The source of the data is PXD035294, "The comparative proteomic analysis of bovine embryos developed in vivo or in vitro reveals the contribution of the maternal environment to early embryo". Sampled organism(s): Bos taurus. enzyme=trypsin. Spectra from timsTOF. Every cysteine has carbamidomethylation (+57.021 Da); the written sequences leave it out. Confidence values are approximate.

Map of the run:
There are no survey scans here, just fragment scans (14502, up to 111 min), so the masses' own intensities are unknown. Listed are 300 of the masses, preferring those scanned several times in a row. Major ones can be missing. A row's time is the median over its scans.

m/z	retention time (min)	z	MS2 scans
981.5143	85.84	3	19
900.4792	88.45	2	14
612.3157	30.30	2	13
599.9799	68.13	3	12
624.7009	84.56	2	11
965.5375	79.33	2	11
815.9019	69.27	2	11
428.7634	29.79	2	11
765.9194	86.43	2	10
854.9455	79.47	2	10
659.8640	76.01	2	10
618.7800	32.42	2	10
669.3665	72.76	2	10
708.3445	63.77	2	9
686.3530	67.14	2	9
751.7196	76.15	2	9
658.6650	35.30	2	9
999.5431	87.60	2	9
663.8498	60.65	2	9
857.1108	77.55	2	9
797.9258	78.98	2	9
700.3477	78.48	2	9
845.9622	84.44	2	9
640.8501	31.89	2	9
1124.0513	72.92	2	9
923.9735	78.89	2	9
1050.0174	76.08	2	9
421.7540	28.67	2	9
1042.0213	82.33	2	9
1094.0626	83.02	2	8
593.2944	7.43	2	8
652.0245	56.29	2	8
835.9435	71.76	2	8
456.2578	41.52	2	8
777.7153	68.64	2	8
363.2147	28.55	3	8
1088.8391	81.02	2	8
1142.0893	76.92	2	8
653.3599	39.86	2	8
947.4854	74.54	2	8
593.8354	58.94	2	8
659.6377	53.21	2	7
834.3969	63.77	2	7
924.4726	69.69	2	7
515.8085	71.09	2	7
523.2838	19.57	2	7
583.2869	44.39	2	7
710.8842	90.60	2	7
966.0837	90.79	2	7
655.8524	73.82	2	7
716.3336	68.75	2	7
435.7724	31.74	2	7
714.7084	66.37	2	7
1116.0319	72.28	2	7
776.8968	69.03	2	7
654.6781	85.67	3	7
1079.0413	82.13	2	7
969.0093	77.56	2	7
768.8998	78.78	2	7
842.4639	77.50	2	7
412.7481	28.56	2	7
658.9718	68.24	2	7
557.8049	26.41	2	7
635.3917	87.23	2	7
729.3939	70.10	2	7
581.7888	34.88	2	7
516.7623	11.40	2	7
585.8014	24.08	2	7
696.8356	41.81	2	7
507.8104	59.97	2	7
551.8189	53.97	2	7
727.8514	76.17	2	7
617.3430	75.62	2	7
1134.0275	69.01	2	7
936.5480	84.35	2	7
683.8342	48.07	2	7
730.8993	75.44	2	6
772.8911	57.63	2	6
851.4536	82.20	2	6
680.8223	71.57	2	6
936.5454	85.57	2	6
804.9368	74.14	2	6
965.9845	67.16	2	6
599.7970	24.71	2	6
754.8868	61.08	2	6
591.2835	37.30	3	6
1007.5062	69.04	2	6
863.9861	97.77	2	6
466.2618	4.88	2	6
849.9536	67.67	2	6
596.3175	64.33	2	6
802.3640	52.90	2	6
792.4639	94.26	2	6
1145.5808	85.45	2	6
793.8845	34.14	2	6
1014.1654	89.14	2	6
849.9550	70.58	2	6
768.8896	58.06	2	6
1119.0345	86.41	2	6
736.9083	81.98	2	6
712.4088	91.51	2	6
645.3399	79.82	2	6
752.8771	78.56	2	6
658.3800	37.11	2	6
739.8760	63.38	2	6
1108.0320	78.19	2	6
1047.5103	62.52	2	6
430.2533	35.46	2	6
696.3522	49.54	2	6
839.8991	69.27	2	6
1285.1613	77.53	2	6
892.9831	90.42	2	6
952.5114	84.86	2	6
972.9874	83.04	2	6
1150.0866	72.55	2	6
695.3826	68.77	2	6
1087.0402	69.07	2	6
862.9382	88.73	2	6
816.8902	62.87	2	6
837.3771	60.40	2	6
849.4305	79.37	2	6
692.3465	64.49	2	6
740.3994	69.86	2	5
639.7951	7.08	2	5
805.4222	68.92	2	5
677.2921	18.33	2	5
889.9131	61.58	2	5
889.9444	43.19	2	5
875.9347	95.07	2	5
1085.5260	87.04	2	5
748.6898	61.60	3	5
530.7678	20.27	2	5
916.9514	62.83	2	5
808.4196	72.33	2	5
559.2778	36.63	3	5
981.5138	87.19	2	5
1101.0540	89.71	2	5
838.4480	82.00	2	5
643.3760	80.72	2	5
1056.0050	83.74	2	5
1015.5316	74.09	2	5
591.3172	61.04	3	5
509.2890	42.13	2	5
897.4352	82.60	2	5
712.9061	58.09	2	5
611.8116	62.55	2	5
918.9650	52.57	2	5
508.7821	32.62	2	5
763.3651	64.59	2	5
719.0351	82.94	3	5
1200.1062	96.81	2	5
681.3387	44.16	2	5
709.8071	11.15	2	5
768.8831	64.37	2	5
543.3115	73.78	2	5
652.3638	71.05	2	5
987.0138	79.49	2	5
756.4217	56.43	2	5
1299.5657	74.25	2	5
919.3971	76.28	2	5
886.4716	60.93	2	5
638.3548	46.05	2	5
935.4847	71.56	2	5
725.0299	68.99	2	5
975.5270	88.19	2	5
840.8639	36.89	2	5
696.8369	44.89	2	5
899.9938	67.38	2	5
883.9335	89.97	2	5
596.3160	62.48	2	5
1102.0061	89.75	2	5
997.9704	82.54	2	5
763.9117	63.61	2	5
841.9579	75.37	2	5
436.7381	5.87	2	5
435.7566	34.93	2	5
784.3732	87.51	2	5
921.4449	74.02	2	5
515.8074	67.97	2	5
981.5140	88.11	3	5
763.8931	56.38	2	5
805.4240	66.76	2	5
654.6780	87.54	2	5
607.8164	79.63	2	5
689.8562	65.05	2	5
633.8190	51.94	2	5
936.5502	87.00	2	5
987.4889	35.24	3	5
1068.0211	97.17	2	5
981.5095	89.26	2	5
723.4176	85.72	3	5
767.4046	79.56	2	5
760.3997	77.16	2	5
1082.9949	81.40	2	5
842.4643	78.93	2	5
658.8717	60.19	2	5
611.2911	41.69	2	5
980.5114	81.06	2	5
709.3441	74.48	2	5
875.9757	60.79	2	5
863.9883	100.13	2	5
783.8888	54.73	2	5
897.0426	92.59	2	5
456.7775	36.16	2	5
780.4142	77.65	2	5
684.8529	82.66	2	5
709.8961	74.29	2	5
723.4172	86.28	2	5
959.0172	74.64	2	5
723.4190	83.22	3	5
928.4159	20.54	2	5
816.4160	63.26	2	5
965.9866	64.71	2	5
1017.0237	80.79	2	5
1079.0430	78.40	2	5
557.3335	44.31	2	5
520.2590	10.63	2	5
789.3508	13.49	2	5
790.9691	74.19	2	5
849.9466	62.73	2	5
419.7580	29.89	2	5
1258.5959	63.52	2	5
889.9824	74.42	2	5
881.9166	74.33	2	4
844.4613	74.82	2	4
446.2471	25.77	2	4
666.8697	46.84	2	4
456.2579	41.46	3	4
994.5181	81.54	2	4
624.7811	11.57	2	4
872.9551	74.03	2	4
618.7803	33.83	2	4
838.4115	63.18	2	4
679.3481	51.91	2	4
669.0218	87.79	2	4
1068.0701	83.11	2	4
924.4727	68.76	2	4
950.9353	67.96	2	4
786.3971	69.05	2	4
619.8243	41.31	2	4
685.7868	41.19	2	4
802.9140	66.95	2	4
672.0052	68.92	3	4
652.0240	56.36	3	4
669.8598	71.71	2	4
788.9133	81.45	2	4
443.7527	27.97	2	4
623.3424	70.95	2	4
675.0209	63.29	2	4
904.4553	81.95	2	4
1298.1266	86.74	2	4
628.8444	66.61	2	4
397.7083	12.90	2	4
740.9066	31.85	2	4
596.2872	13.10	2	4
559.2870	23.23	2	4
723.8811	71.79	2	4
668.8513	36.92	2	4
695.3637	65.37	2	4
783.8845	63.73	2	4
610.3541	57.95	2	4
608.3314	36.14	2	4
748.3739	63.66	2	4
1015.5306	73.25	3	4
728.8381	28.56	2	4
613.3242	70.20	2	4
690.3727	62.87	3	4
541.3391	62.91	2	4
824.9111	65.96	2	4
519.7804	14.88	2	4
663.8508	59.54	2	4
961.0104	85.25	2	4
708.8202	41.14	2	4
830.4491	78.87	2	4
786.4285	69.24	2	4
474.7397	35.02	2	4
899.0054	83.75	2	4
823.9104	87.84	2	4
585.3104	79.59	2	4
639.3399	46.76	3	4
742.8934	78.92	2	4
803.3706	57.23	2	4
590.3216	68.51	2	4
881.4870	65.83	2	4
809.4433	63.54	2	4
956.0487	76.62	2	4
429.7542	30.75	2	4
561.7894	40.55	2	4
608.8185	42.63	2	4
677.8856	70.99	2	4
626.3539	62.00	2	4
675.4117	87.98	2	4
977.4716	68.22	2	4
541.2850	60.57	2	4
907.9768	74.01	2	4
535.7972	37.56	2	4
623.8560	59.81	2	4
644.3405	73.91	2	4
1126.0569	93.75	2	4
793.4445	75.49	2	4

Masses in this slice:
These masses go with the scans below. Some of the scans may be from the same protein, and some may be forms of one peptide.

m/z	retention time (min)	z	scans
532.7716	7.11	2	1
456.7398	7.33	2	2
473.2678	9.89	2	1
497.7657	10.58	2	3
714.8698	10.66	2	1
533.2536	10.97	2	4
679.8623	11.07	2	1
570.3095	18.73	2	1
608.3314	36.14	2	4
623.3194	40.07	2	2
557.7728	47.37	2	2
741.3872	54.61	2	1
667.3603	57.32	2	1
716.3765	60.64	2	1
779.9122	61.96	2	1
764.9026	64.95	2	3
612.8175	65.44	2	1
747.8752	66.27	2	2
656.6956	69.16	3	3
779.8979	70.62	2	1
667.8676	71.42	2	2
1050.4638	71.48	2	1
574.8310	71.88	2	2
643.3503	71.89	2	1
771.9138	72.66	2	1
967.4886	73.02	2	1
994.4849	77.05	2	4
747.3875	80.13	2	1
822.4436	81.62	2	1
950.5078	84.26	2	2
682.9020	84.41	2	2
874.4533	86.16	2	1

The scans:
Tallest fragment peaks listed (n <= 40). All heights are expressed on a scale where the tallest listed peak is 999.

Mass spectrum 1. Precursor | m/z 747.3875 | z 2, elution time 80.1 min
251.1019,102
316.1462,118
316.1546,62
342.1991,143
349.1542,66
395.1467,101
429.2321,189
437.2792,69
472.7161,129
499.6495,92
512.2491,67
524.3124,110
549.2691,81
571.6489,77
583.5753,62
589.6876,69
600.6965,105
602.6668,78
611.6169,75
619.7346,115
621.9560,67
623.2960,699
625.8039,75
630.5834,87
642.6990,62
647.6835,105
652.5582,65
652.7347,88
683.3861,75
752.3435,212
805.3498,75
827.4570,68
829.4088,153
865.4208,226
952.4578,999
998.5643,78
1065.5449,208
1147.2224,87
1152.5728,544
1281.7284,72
Assignment: DLLSLSLEPYSEK
Confidence: 0.99
Other possibilities: none found
Protein: Protein-glutamine gamma-glutamyltransferase 2 (TGM2, P51176)
Peak labels:
m/z 623.30: y5
m/z 752.34: y6
m/z 865.42: y7
m/z 952.46: y8
m/z 1065.54: y9
m/z 1152.57: y10
m/z 342.20: b3
m/z 429.23: b4
m/z 524.31: b5-H2O
m/z 251.10: YS internal

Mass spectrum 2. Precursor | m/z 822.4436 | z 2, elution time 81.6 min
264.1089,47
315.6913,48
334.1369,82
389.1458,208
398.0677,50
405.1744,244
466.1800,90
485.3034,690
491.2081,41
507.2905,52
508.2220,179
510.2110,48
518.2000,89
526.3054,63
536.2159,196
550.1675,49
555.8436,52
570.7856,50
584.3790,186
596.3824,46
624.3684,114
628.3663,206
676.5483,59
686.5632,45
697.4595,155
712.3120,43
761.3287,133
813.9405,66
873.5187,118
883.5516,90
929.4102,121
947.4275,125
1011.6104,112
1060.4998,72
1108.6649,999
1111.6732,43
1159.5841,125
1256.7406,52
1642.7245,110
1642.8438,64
Assignment: AAMDFPGASVIVPQLK
Confidence: 0.90
Other possibilities: none found
Protein: Aminomethyltransferase, mitochondrial (AMT, P25285)
Peak labels:
m/z 485.30: y4
m/z 584.38: y5
m/z 697.46: y6
m/z 883.55: y8
m/z 1011.61: y10
m/z 1108.66: y11
m/z 628.37: y12 2+
m/z 389.15: b4
m/z 536.22: b5
m/z 761.33: b8
m/z 947.43: b10
m/z 1060.50: b11
m/z 1159.58: b12
m/z 518.20: b5-H2O
m/z 929.41: b10-H2O
m/z 508.22: a5
m/z 813.94: precursor-NH3 2+

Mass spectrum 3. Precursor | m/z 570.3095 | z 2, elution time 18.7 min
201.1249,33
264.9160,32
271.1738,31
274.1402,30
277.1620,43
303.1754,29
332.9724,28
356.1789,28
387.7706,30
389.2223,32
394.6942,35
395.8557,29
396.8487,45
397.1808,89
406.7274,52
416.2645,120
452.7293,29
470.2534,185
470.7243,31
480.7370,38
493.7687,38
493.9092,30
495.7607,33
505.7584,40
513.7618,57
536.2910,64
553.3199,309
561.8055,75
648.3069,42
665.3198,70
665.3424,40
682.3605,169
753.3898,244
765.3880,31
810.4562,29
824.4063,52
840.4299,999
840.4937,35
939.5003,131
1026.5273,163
Assignment: ISVSRSTSFR
Confidence: 0.90
Other possibilities: none found
Peak labels:
m/z 753.39: y6
m/z 840.43: y7
m/z 939.50: y8
m/z 470.25: y8 2+
m/z 1026.53: y9
m/z 513.76: y9 2+
m/z 201.12: b2
m/z 561.81: precursor-NH3 2+
m/z 274.14: SVS internal

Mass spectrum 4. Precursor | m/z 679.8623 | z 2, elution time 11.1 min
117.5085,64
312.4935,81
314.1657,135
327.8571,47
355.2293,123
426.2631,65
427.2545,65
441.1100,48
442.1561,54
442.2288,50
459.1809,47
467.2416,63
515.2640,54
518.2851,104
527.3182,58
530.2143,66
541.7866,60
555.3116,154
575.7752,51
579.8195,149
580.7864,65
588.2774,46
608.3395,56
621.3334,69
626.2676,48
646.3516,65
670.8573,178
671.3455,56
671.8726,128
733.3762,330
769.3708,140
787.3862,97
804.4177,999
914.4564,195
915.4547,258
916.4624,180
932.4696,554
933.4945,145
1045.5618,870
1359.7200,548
Assignment: EALLQASQDQKK
Confidence: 0.99
Other possibilities: none found
Protein: Moesin (MSN, Q2HJ49)
Peak labels:
m/z 518.29: y4
m/z 646.35: y5
m/z 733.38: y6
m/z 804.42: y7
m/z 932.47: y8
m/z 1045.56: y9
m/z 579.82: y10 2+
m/z 314.17: b3
m/z 427.25: b4
m/z 555.31: b5
m/z 787.39: y7-NH3
m/z 914.46: y8-H2O
m/z 915.45: y8-NH3
m/z 608.34: b6-H2O
m/z 527.32: a5
m/z 670.86: precursor-H2O 2+
m/z 671.35: precursor-NH3 2+
m/z 355.23: LLQ internal
m/z 459.18: SQDQ internal
m/z 916.46: y8-NH3 isotope

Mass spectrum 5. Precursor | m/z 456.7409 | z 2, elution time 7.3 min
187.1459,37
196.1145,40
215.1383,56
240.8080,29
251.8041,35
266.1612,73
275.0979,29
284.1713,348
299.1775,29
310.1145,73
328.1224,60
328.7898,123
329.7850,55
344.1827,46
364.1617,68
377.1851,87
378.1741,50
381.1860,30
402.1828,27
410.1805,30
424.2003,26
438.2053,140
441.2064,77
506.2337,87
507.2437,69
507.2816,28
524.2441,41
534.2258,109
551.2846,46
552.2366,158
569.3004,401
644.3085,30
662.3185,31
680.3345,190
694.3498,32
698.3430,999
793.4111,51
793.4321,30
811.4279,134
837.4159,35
Assignment: TLELGDHK
Confidence: 0.99
Other possibilities: none found
Protein: Cadherin-1 (CDH1, Q6R8F2)
Peak labels:
m/z 284.17: y2
m/z 569.30: y5
m/z 698.34: y6
m/z 811.43: y7
m/z 215.14: b2
m/z 344.18: b3
m/z 266.16: y2-H2O
m/z 381.19: y3-H2O
m/z 438.21: y4-H2O
m/z 551.28: y5-H2O
m/z 680.33: y6-H2O
m/z 793.41: y7-H2O
m/z 187.15: a2
m/z 310.11: GDH internal

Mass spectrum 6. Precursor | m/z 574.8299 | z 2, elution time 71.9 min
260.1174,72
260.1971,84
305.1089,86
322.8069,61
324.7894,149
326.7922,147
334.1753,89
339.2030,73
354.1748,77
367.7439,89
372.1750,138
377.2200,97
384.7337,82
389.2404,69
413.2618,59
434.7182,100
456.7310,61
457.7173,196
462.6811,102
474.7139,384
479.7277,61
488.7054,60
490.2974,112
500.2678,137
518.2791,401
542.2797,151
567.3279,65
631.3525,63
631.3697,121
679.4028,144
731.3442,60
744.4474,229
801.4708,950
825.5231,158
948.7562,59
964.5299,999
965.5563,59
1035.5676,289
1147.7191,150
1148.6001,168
Assignment: LAYGLLEELK
Confidence: 0.99
Other possibilities: none found
Protein: Stalled ribosome sensor GCN1 (GCN1, A0A3Q1N191)
Peak labels:
m/z 260.20: y2
m/z 389.24: y3
m/z 518.28: y4
m/z 744.45: y6
m/z 801.47: y7
m/z 964.53: y8
m/z 1035.57: y9
m/z 631.37: b6
m/z 500.27: y4-H2O
m/z 334.18: YGL internal
m/z 372.18: LEE internal

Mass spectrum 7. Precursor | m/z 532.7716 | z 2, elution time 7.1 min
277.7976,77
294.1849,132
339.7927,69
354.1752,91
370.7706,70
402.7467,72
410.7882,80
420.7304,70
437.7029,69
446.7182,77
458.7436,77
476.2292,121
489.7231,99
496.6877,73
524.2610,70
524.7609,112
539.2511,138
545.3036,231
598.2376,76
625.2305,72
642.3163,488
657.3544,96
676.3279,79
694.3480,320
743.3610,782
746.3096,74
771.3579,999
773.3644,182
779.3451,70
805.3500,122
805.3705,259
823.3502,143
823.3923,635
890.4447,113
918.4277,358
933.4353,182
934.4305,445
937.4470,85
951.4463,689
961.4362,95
Assignment: IQERDEFK
Confidence: 0.99
Other possibilities: none found
Protein: LDL receptor related protein associated protein 1 (LRPAP1, A0A3Q1MD85)
Peak labels:
m/z 294.18: y2
m/z 694.35: y5
m/z 823.39: y6
m/z 951.45: y7
m/z 476.23: y7 2+
m/z 642.32: b5
m/z 771.36: b6
m/z 918.43: b7
m/z 805.37: y6-H2O
m/z 933.44: y7-H2O
m/z 934.43: y7-NH3
m/z 743.36: a6
m/z 524.26: precursor-NH3 2+

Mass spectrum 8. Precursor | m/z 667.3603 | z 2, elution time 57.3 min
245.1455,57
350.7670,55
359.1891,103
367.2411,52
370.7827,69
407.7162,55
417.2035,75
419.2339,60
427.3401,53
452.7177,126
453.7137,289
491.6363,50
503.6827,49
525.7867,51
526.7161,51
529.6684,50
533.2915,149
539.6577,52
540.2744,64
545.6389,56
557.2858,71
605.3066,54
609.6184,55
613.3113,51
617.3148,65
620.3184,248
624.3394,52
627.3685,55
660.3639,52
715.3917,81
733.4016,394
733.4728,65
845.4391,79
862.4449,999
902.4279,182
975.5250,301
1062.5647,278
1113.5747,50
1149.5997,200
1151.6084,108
Assignment: ALSSLELSSDLAK
Confidence: 0.99
Other possibilities: none found
Protein: Non-SMC condensin I complex subunit G (NCAPG, F1MUI7)
Peak labels:
m/z 533.29: y5
m/z 620.32: y6
m/z 733.40: y7
m/z 862.44: y8
m/z 975.53: y9
m/z 1062.56: y10
m/z 1149.60: y11
m/z 359.19: b4
m/z 715.39: y7-H2O

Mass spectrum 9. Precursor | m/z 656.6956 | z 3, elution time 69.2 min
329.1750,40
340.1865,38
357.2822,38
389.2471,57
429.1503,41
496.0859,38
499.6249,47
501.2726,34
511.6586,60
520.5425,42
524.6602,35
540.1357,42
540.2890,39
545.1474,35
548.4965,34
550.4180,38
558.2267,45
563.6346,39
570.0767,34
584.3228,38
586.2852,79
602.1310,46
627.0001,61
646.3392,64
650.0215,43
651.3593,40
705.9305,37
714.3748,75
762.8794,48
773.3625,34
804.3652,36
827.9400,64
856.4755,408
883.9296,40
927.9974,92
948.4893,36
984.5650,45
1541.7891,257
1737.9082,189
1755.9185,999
Assignment: LVTINQEWKPIEELQK
Confidence: 0.99
Other possibilities: none found
Protein: Chromosome 10 C15orf48 homolog (C10H15orf48, A5PK67)
Peak labels:
m/z 646.34: y5
m/z 856.48: y7
m/z 984.57: y8
m/z 714.37: y11 2+
m/z 1541.79: y12
m/z 827.94: y13 2+
m/z 1755.92: y14
m/z 928.00: y15 2+
m/z 762.88: y12-NH3 2+
m/z 1737.91: y14-H2O
m/z 340.19: PIE internal
m/z 558.23: NQEW internal

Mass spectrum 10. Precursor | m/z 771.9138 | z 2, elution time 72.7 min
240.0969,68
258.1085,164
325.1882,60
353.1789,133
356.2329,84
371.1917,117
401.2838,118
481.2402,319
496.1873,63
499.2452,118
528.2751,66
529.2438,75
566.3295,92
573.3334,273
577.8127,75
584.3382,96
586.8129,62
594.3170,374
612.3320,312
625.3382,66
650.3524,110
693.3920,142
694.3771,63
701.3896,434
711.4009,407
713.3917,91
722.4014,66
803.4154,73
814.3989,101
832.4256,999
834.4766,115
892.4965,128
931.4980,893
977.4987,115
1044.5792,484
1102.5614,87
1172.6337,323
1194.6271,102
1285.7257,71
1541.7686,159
Assignment: EQLQLVMQGDLIR
Confidence: 0.99
Other possibilities: none found
Protein: MYB binding protein 1a (MYBBP1A, E1BKX3)
Peak labels:
m/z 401.28: y3
m/z 573.33: y5
m/z 701.39: y6
m/z 832.43: y7
m/z 931.50: y8
m/z 1044.58: y9
m/z 1172.63: y10
m/z 1285.73: y11
m/z 258.11: b2
m/z 371.19: b3
m/z 499.25: b4
m/z 612.33: b5
m/z 711.40: b6
m/z 577.81: y10-H2O 2+
m/z 240.10: b2-H2O
m/z 353.18: b3-H2O
m/z 481.24: b4-H2O
m/z 594.32: b5-H2O
m/z 693.39: b6-H2O
m/z 694.38: b6-NH3
m/z 584.34: a5

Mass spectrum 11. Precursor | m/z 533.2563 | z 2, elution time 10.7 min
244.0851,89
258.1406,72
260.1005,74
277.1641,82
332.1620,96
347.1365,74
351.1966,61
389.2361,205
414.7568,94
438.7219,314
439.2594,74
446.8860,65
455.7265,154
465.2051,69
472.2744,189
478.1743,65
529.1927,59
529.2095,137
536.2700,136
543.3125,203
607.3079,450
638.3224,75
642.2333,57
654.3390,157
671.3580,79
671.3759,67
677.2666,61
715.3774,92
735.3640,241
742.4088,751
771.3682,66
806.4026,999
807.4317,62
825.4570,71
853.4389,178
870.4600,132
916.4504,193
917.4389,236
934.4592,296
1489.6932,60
Assignment: MQAQAM[Oxidation]IEK
Confidence: 0.99
Other possibilities: none found
Protein: Mitochondrial adenyl nucleotide antiporter SLC25A24 (SLC25A24, A5PJZ1)
Peak labels:
m/z 389.24: y3
m/z 536.27: y4
m/z 607.31: y5
m/z 735.36: y6
m/z 806.40: y7
m/z 934.46: y8
m/z 677.27: b6
m/z 258.14: y2-H2O
m/z 472.27: y4-CH4SO
m/z 543.31: y5-CH4SO
m/z 870.46: y8-CH4SO
m/z 916.45: y8-H2O
m/z 917.44: y8-NH3
m/z 332.16: AM[Oxidation]I internal
m/z 347.14: QAM[Oxidation] internal

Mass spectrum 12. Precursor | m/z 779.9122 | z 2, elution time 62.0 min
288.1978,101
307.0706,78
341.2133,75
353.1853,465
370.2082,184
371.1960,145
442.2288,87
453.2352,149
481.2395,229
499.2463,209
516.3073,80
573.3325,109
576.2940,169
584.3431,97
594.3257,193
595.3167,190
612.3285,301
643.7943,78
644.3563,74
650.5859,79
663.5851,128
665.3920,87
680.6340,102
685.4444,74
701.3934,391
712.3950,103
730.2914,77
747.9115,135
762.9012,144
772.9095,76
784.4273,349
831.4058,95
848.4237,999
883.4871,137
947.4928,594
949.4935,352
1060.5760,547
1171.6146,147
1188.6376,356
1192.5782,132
Compared with scan 10, this peptide measures about 16.00 Da heavier. Recurring here: that scan's b3, b4, b5, y5 and y6. Moved by the same mass: that scan's y7 to 848.42, y8 to 947.49, y9 to 1060.58, y10 to 1188.64.
Assignment: EQLQLVM[Oxidation]QGDLIR
Confidence: 0.99
Other possibilities: none found
Protein: MYB binding protein 1a (MYBBP1A, E1BKX3)
Peak labels:
m/z 288.20: y2
m/z 516.31: y4
m/z 573.33: y5
m/z 701.39: y6
m/z 848.42: y7
m/z 947.49: y8
m/z 1060.58: y9
m/z 1188.64: y10
m/z 371.20: b3
m/z 499.25: b4
m/z 612.33: b5
m/z 784.43: y7-CH4SO
m/z 831.41: y7-NH3
m/z 1171.61: y10-NH3
m/z 353.19: b3-H2O
m/z 481.24: b4-H2O
m/z 594.33: b5-H2O
m/z 595.32: b5-NH3
m/z 747.91: precursor-CH4SO 2+
m/z 370.21: QLQ internal

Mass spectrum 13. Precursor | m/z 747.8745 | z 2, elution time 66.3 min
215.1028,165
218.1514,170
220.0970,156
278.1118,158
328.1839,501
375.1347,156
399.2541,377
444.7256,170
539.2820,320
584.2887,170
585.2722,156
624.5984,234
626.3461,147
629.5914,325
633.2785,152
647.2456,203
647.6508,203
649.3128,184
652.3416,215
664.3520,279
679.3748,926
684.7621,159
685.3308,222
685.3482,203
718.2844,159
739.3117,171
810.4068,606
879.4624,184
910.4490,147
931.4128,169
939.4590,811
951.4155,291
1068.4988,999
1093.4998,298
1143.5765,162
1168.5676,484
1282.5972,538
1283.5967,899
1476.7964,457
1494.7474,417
Assignment: LVDVEEMNYLAAK
Confidence: 0.99
Other possibilities: none found
Protein: Long-chain-fatty-acid--CoA ligase (ACSL1, A0AAA9TPD6)
Peak labels:
m/z 218.15: y2
m/z 679.37: y6
m/z 810.41: y7
m/z 939.46: y8
m/z 1068.50: y9
m/z 584.29: y10 2+
m/z 1282.60: y11
m/z 328.18: b3
m/z 685.35: b6
m/z 1093.50: b9
m/z 633.28: y11-NH3 2+
m/z 1494.75: precursor
m/z 215.10: VD internal
m/z 278.11: NY internal
m/z 375.13: EMN internal

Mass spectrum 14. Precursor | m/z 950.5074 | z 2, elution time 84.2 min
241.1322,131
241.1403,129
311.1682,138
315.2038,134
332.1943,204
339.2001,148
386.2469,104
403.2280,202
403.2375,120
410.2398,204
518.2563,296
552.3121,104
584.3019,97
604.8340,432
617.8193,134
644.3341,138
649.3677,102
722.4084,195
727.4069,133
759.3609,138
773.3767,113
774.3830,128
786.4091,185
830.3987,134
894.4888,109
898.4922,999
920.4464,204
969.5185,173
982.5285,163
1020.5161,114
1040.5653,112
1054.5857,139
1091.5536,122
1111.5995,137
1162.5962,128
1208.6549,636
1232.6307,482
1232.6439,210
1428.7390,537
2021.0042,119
Assignment: no reliable match

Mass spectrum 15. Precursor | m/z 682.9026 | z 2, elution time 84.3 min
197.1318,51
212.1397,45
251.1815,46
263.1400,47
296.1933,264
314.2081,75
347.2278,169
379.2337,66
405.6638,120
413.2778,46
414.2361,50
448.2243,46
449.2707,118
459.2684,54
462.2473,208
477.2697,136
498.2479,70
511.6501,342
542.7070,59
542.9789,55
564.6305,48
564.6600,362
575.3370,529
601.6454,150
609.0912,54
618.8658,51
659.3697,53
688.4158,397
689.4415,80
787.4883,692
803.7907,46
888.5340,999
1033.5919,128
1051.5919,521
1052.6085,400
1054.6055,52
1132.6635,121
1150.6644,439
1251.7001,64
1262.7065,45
Assignment: LTVYTVLIDVTK
Confidence: 0.99
Other possibilities: none found
Protein: Acid ceramidase (ASAH1, Q17QB3)
Peak labels:
m/z 347.23: y3
m/z 462.25: y4
m/z 575.34: y5
m/z 688.42: y6
m/z 787.49: y7
m/z 888.53: y8
m/z 1051.59: y9
m/z 1150.66: y10
m/z 1251.70: y11
m/z 314.21: b3
m/z 477.27: b4
m/z 1033.59: y9-H2O
m/z 1132.66: y10-H2O
m/z 197.13: b2-H2O
m/z 296.19: b3-H2O
m/z 459.27: b4-H2O
m/z 659.37: b6-H2O
m/z 449.27: a4

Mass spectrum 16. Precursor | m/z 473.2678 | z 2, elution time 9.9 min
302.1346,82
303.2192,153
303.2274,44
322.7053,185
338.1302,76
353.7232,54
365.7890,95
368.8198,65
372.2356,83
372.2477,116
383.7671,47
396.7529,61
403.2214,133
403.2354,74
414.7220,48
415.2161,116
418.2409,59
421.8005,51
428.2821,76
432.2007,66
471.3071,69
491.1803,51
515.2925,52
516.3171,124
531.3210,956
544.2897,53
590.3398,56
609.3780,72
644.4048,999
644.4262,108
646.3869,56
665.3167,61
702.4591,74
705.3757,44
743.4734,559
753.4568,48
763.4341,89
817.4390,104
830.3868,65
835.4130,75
Assignment: SDVILDRK
Confidence: 0.99
Other possibilities: none found
Protein: Chromosome 10 C15orf48 homolog (C10H15orf48, A5PK67)
Peak labels:
m/z 303.22: y2
m/z 418.24: y3
m/z 531.32: y4
m/z 644.40: y5
m/z 322.71: y5 2+
m/z 743.47: y6
m/z 372.25: y6 2+
m/z 302.13: b3
m/z 415.22: b4

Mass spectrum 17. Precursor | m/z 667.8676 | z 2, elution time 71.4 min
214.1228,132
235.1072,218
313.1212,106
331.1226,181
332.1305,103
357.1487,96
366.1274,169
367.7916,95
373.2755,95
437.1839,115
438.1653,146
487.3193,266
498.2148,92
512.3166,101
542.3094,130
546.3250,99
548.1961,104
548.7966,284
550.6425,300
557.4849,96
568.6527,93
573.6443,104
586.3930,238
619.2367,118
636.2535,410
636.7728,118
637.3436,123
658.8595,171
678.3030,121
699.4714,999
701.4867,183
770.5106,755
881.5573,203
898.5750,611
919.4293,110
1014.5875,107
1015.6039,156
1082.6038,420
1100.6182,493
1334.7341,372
Assignment: AYSDQAIVNLLK
Confidence: 0.99
Other possibilities: none found
Protein: Stalled ribosome sensor GCN1 (GCN1, A0A3Q1N191)
Peak labels:
m/z 373.28: y3
m/z 487.32: y4
m/z 586.39: y5
m/z 699.47: y6
m/z 770.51: y7
m/z 898.58: y8
m/z 1100.62: y10
m/z 235.11: b2
m/z 636.25: b6
m/z 881.56: y8-NH3
m/z 1082.60: y10-H2O
m/z 542.31: y10-NH3 2+
m/z 548.20: b5-NH3
m/z 619.24: b6-NH3
m/z 658.86: precursor-H2O 2+
m/z 331.12: SDQ internal
m/z 366.13: YSD internal

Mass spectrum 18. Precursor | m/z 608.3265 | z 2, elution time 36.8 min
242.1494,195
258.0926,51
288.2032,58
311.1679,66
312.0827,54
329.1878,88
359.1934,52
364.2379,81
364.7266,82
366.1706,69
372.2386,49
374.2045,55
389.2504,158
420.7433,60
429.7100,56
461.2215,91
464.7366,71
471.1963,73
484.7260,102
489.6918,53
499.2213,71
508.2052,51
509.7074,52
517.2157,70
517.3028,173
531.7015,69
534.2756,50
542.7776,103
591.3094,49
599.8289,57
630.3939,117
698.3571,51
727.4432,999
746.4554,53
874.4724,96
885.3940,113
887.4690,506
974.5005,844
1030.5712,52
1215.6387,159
Assignment: LQSCPLQTLR
Confidence: 0.99
Other possibilities: none found
Protein: NACHT domain-containing protein (A0A3Q1MRD1)
Peak labels:
m/z 288.20: y2
m/z 389.25: y3
m/z 517.30: y4
m/z 630.39: y5
m/z 727.44: y6
m/z 887.47: y7
m/z 974.50: y8
m/z 242.15: b2
m/z 329.19: b3
m/z 542.78: y9-H2O 2+
m/z 311.17: b3-H2O
m/z 471.20: b4-H2O
m/z 258.09: CP internal

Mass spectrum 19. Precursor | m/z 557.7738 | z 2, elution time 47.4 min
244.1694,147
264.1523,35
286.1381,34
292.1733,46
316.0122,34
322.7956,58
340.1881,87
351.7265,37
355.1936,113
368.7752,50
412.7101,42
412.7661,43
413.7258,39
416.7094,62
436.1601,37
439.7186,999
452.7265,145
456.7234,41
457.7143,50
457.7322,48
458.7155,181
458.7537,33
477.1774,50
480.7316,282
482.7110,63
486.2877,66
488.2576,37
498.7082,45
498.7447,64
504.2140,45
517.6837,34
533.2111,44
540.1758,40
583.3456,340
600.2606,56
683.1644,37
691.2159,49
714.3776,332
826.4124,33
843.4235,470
Assignment: DGVEMPLEPK
Confidence: 0.99
Other possibilities: none found
Protein: Junctional adhesion molecule A (F11R, Q9XT56)
Peak labels:
m/z 244.17: y2
m/z 486.29: y4
m/z 583.35: y5
m/z 292.17: y5 2+
m/z 714.38: y6
m/z 843.42: y7
m/z 355.19: y3-H2O
m/z 286.14: GVE internal

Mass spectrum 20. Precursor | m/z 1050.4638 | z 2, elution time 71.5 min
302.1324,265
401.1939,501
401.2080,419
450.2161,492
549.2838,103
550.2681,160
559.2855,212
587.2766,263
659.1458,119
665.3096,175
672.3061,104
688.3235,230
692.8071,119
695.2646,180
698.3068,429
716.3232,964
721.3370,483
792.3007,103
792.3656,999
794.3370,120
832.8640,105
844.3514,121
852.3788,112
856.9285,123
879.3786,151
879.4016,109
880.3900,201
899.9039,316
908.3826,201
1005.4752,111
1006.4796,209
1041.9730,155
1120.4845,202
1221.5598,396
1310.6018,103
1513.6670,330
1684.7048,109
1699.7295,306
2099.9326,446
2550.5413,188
Assignment: DSVVWEYTDNVAGDVDSTK
Confidence: 0.99
Other possibilities: none found
Protein: RNA uridylyltransferase (TUT7, A0A3Q1MQL4)
Peak labels:
m/z 450.22: y4
m/z 549.28: y5
m/z 721.34: y7
m/z 792.37: y8
m/z 1005.48: y10
m/z 1221.56: y12
m/z 692.81: y13 2+
m/z 1513.67: y14
m/z 1699.73: y15
m/z 899.90: y16 2+
m/z 302.13: b3
m/z 401.19: b4
m/z 587.28: b5
m/z 716.32: b6
m/z 879.38: b7
m/z 698.31: b6-H2O
m/z 559.29: a5
m/z 688.32: a6
m/z 2099.93: precursor

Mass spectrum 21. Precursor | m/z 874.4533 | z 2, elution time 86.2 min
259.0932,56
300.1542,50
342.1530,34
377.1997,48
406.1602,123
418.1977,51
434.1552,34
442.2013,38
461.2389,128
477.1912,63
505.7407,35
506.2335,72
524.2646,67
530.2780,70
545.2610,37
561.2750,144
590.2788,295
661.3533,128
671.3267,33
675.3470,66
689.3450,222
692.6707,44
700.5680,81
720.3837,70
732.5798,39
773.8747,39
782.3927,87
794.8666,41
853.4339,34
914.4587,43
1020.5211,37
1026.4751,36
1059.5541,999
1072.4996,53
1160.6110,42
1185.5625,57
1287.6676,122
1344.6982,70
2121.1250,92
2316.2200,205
Assignment: ALFEEVPELLTETEK
Confidence: 0.90
Other possibilities: none found
Protein: Bifunctional purine biosynthesis protein ATIC (ATIC, Q0VCK0)
Peak labels:
m/z 377.20: y3
m/z 720.38: y6
m/z 1059.55: y9
m/z 530.28: y9 2+
m/z 1287.67: y11
m/z 782.39: y13 2+
m/z 461.24: b4
m/z 590.28: b5
m/z 689.35: b6
m/z 773.87: y13-NH3 2+
m/z 671.33: b6-H2O
m/z 661.35: a6
m/z 259.09: EE internal
m/z 406.16: FEE internal

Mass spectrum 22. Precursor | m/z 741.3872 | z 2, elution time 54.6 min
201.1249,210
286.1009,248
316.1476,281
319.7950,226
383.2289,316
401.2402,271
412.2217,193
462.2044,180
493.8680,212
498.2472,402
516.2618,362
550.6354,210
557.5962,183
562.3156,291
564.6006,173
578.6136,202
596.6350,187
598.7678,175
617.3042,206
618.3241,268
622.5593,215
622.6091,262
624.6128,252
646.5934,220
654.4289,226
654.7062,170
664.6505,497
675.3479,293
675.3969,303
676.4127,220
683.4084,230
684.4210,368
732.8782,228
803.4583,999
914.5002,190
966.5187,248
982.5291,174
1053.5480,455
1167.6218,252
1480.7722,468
Assignment: VESLSYQLSSLQK
Confidence: 0.90
Other possibilities: none found
Protein: Lamin-B2 (LMNB2, F1MJI7)
Peak labels:
m/z 562.32: y5
m/z 675.40: y6
m/z 803.46: y7
m/z 966.52: y8
m/z 1053.55: y9
m/z 316.15: b3
m/z 516.26: b5
m/z 618.32: y11-H2O 2+
m/z 498.25: b5-H2O
m/z 732.88: precursor-NH3 2+

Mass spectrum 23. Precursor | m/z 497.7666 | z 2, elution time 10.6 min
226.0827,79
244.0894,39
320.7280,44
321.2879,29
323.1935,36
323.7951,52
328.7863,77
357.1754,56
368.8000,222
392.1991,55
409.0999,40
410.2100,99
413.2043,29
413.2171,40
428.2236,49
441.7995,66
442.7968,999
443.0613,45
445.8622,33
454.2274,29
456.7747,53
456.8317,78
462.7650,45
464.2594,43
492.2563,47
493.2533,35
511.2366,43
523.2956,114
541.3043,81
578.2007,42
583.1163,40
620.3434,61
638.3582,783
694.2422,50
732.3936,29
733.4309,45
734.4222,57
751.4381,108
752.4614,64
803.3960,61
Assignment: DALGPKHKE
Confidence: 0.55
Other possibilities: DAGLPKHKE (0.35)
These differ by one swap of neighbours.
Protein: Myosin-7B (MYH7B, E1BPX8), if the peptide is right
Peak labels (top candidate):
m/z 413.22: y3
m/z 541.30: y4
m/z 638.36: y5
m/z 357.18: b4
m/z 454.23: b5
m/z 523.30: y4-H2O
m/z 620.34: y5-H2O

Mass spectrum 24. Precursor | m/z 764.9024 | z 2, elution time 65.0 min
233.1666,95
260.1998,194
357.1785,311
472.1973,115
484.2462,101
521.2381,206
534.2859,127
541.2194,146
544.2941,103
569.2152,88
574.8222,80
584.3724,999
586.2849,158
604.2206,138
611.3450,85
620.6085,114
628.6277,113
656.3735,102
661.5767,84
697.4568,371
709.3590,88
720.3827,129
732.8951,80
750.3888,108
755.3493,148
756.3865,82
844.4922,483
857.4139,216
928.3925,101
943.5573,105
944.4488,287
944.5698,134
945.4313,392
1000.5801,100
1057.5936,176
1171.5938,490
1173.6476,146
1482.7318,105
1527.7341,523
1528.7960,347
Assignment: LNEDGGVM[Oxidation]LPQVLK
Confidence: 0.99
Other possibilities: none found
Protein: DNA mismatch repair protein (MSH6, A0AAA9SZP1)
Peak labels:
m/z 260.20: y2
m/z 584.37: y5
m/z 697.46: y6
m/z 844.49: y7
m/z 943.56: y8
m/z 1000.58: y9
m/z 1057.59: y10
m/z 357.18: b3
m/z 472.20: b4
m/z 945.43: b9
m/z 569.22: b6-NH3
m/z 928.39: b9-NH3
m/z 756.39: precursor-NH3 2+
m/z 1528.80: precursor

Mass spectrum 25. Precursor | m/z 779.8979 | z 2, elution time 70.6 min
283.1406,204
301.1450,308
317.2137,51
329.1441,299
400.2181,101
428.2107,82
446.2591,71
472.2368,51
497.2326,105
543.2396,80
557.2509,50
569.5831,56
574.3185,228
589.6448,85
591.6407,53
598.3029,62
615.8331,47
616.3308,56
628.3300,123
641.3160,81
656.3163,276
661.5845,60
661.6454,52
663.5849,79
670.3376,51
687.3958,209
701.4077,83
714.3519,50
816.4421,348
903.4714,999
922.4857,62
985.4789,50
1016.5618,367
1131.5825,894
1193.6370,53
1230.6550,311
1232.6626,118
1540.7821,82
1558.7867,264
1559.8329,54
Assignment: GDGVVDISELQEGLK
Confidence: 0.99
Other possibilities: none found
Protein: Mitochondrial adenyl nucleotide antiporter SLC25A24 (SLC25A24, A5PJZ1)
Peak labels:
m/z 317.21: y3
m/z 446.26: y4
m/z 574.32: y5
m/z 687.40: y6
m/z 816.44: y7
m/z 903.47: y8
m/z 1016.56: y9
m/z 1131.58: y10
m/z 1230.66: y11
m/z 615.83: y11 2+
m/z 329.14: b4
m/z 428.21: b5
m/z 543.24: b6
m/z 656.32: b7
m/z 985.48: b10
m/z 400.22: y7-NH3 2+
m/z 628.33: a7
m/z 1558.79: precursor
m/z 616.33: y11 2+ isotope

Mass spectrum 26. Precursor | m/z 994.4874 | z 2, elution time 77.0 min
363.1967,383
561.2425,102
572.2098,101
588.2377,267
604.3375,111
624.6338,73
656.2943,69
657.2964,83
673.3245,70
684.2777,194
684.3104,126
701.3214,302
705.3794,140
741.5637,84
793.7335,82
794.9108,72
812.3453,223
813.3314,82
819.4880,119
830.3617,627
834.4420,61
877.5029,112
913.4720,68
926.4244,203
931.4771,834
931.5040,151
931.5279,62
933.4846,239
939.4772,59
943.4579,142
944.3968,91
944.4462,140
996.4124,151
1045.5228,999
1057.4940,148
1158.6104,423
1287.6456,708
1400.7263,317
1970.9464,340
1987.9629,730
Assignment: DTANWLEINPETGAISTR
Confidence: 0.99
Other possibilities: none found
Protein: Cadherin-1 (CDH1, Q6R8F2)
Peak labels:
m/z 363.20: y3
m/z 604.34: y6
m/z 705.38: y7
m/z 931.48: y9
m/z 1045.52: y10
m/z 1158.61: y11
m/z 1287.65: y12
m/z 1400.73: y13
m/z 588.24: b5
m/z 701.32: b6
m/z 830.36: b7
m/z 943.46: b8
m/z 1057.49: b9
m/z 913.47: y9-H2O
m/z 812.35: b7-H2O
m/z 813.33: b7-NH3
m/z 926.42: b8-NH3
m/z 673.32: a6
m/z 1987.96: precursor

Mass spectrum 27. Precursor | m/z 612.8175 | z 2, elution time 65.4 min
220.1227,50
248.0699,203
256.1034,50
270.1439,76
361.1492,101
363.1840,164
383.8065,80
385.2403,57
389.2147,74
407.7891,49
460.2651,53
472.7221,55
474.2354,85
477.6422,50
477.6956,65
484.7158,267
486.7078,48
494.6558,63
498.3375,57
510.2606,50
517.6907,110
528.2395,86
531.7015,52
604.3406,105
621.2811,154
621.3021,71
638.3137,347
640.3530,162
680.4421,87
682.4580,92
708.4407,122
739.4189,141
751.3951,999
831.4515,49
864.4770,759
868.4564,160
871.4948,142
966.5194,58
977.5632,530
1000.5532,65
Assignment: SCLLLQFTDK
Confidence: 0.99
Other possibilities: none found
Protein: RAB2A, member RAS oncogene family (RAB2A, A0A3Q1MHX8)
Peak labels:
m/z 363.18: y3
m/z 510.26: y4
m/z 638.31: y5
m/z 751.40: y6
m/z 864.48: y7
m/z 977.56: y8
m/z 248.07: b2
m/z 361.15: b3
m/z 474.24: b4
m/z 621.28: y5-NH3
m/z 389.21: LQF internal

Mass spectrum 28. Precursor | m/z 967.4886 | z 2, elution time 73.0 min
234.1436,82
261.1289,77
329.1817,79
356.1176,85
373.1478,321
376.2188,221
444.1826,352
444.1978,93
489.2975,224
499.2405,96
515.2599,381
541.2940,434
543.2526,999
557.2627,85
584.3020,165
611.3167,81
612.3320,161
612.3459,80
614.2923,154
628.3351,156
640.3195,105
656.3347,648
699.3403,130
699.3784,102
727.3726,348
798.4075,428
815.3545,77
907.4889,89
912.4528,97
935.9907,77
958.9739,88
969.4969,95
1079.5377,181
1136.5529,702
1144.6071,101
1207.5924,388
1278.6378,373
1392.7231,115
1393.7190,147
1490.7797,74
Assignment: WADAVIAAGGDGTM[Oxidation]LLAASK
Confidence: 0.98
Other possibilities: none found
Protein: NAD kinase 2, mitochondrial (NADK2, A0A3Q1LR42)
Peak labels:
m/z 234.14: y2
m/z 376.22: y4
m/z 489.30: y5
m/z 907.49: y9
m/z 1079.54: y11
m/z 1136.55: y12
m/z 1207.59: y13
m/z 1278.64: y14
m/z 1490.78: y16
m/z 373.15: b3
m/z 444.18: b4
m/z 543.25: b5
m/z 656.33: b6
m/z 727.37: b7
m/z 798.41: b8
m/z 912.45: b10
m/z 515.26: a5
m/z 699.38: a7
m/z 958.97: precursor-NH3 2+

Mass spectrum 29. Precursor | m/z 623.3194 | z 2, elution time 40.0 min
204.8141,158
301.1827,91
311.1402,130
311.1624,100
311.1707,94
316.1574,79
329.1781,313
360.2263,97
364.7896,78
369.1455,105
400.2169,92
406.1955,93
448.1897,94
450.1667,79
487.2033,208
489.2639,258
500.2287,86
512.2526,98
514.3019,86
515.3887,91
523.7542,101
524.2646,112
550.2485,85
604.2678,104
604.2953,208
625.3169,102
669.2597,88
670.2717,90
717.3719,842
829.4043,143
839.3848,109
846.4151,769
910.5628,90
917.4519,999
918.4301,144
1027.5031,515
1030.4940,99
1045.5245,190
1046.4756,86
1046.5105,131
Assignment: SLQAELDEVNK
Confidence: 0.99
Other possibilities: none found
Protein: Occludin (OCLN, A2VE81)
Peak labels:
m/z 360.23: y3
m/z 489.26: y4
m/z 604.30: y5
m/z 717.37: y6
m/z 846.42: y7
m/z 917.45: y8
m/z 1045.52: y9
m/z 329.18: b3
m/z 400.22: b4
m/z 1027.50: y9-H2O
m/z 311.17: b3-H2O
m/z 625.32: b6-NH3
m/z 301.18: a3
m/z 487.20: ELDE internal

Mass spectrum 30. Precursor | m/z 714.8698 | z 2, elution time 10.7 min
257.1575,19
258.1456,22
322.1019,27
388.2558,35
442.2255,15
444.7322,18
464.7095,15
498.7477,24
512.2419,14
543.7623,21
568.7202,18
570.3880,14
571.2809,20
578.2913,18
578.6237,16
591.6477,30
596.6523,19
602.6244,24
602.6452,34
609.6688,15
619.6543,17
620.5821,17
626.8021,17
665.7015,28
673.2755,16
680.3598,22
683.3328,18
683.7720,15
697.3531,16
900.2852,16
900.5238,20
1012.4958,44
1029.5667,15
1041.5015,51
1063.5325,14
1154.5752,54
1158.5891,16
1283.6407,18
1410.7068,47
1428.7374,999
Assignment: AAQEENRELLQK
Confidence: 0.90
Other possibilities: none found
Protein: CAP-Gly domain containing linker protein 1 (CLIP1, A0A3Q1MMB2)
Peak labels:
m/z 388.26: y3
m/z 900.52: y7
m/z 1029.57: y8
m/z 464.71: b8 2+
m/z 1041.50: b9
m/z 1154.58: b10
m/z 258.15: y2-NH3
m/z 512.24: b9-H2O 2+
m/z 1428.74: precursor

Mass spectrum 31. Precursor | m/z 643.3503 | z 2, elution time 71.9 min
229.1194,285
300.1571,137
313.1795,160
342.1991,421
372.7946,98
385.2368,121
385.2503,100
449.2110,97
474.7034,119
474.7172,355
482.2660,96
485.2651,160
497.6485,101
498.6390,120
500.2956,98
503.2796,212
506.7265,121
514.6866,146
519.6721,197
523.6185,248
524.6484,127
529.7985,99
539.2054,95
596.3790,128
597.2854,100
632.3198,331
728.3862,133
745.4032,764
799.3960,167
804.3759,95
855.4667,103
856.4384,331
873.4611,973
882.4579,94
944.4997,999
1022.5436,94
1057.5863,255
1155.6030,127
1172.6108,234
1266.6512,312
Assignment: LDIAQLEENLK
Confidence: 0.99
Other possibilities: none found
Protein: Hyaluronan mediated motility receptor (HMMR, F1N331)
Peak labels:
m/z 503.28: y4
m/z 632.32: y5
m/z 745.40: y6
m/z 873.46: y7
m/z 944.50: y8
m/z 1057.59: y9
m/z 1172.61: y10
m/z 229.12: b2
m/z 342.20: b3
m/z 485.27: y4-H2O
m/z 728.39: y6-NH3
m/z 856.44: y7-NH3

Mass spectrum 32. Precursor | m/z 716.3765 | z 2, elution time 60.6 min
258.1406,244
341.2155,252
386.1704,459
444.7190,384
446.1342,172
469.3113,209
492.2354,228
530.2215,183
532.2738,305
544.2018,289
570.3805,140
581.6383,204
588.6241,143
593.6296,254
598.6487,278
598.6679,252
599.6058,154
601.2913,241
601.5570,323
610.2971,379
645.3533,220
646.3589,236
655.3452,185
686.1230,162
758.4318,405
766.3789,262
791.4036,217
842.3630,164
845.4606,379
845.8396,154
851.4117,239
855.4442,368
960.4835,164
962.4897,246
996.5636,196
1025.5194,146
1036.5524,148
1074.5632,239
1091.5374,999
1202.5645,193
Assignment: VLQMDSLLQQEK
Confidence: 0.99
Other possibilities: none found
Protein: Hyaluronan mediated motility receptor (HMMR, F1N331)
Peak labels:
m/z 532.27: y4
m/z 645.35: y5
m/z 758.43: y6
m/z 845.46: y7
m/z 960.48: y8
m/z 1091.54: y9
m/z 610.30: y10 2+
m/z 341.22: b3
m/z 258.14: y2-H2O
m/z 1202.56: y10-NH3
m/z 601.29: y10-H2O 2+

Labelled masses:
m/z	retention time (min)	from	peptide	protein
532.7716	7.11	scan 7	IQERDEFK	LRPAP1
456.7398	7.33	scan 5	TLELGDHK	CDH1
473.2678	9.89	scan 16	SDVILDRK	C10H15orf48
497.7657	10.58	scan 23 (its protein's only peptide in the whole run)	DALGPKHKE (uncertain)	MYH7B, if the peptide is right (rests on one peptide)
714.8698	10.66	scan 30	AAQEENRELLQK	CLIP1
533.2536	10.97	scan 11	MQAQAM[Oxidation]IEK	SLC25A24
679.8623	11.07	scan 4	EALLQASQDQKK	MSN
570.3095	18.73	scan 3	ISVSRSTSFR	-
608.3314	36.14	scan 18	LQSCPLQTLR	NACHT domain-containing protein (A0A3Q1MRD1)
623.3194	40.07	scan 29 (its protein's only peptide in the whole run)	SLQAELDEVNK	OCLN (rests on one peptide)
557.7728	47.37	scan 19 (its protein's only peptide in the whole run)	DGVEMPLEPK	F11R (rests on one peptide)
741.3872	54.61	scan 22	VESLSYQLSSLQK	LMNB2
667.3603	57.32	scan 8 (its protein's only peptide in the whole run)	ALSSLELSSDLAK	NCAPG (rests on one peptide)
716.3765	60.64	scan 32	VLQMDSLLQQEK	HMMR
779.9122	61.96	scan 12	EQLQLVM[Oxidation]QGDLIR	MYBBP1A
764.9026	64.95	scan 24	LNEDGGVM[Oxidation]LPQVLK	MSH6
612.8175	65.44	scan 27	SCLLLQFTDK	RAB2A
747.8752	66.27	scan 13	LVDVEEMNYLAAK	ACSL1
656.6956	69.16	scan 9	LVTINQEWKPIEELQK	C10H15orf48
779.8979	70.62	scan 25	GDGVVDISELQEGLK	SLC25A24
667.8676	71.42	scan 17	AYSDQAIVNLLK	GCN1
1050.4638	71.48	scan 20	DSVVWEYTDNVAGDVDSTK	TUT7
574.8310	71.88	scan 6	LAYGLLEELK	GCN1
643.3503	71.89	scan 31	LDIAQLEENLK	HMMR
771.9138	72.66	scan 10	EQLQLVMQGDLIR	MYBBP1A
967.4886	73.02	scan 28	WADAVIAAGGDGTM[Oxidation]LLAASK	NADK2
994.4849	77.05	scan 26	DTANWLEINPETGAISTR	CDH1
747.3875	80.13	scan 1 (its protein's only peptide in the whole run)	DLLSLSLEPYSEK	TGM2 (rests on one peptide)
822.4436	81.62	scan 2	AAMDFPGASVIVPQLK	AMT
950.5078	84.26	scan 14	no label	-
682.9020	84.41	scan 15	LTVYTVLIDVTK	ASAH1
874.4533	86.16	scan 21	ALFEEVPELLTETEK	ATIC

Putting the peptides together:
- Scans 5 and 26: 2 peptides of Cadherin-1 (CDH1, Q6R8F2). These scans cover residues 528-545 and 657-664 of its 882 residues.
- Scans 6 and 17: 2 peptides of Stalled ribosome sensor GCN1 (GCN1, A0A3Q1N191). These scans cover residues 614-623 and 2624-2635 of its 2685 residues.
- Scans 9 and 16: 2 peptides of Chromosome 10 C15orf48 homolog (C10H15orf48, A5PK67). These scans cover residues 38-45 and 62-77 of its 83 residues.
- Scans 11 and 25: 2 peptides of Mitochondrial adenyl nucleotide antiporter SLC25A24 (SLC25A24, A5PJZ1). These scans cover residues 35-49 and 413-421 of its 477 residues.
- Scans 31 and 32: 2 peptides of Hyaluronan mediated motility receptor (HMMR, F1N331). These scans cover residues 254-264 and 341-352 of its 715 residues.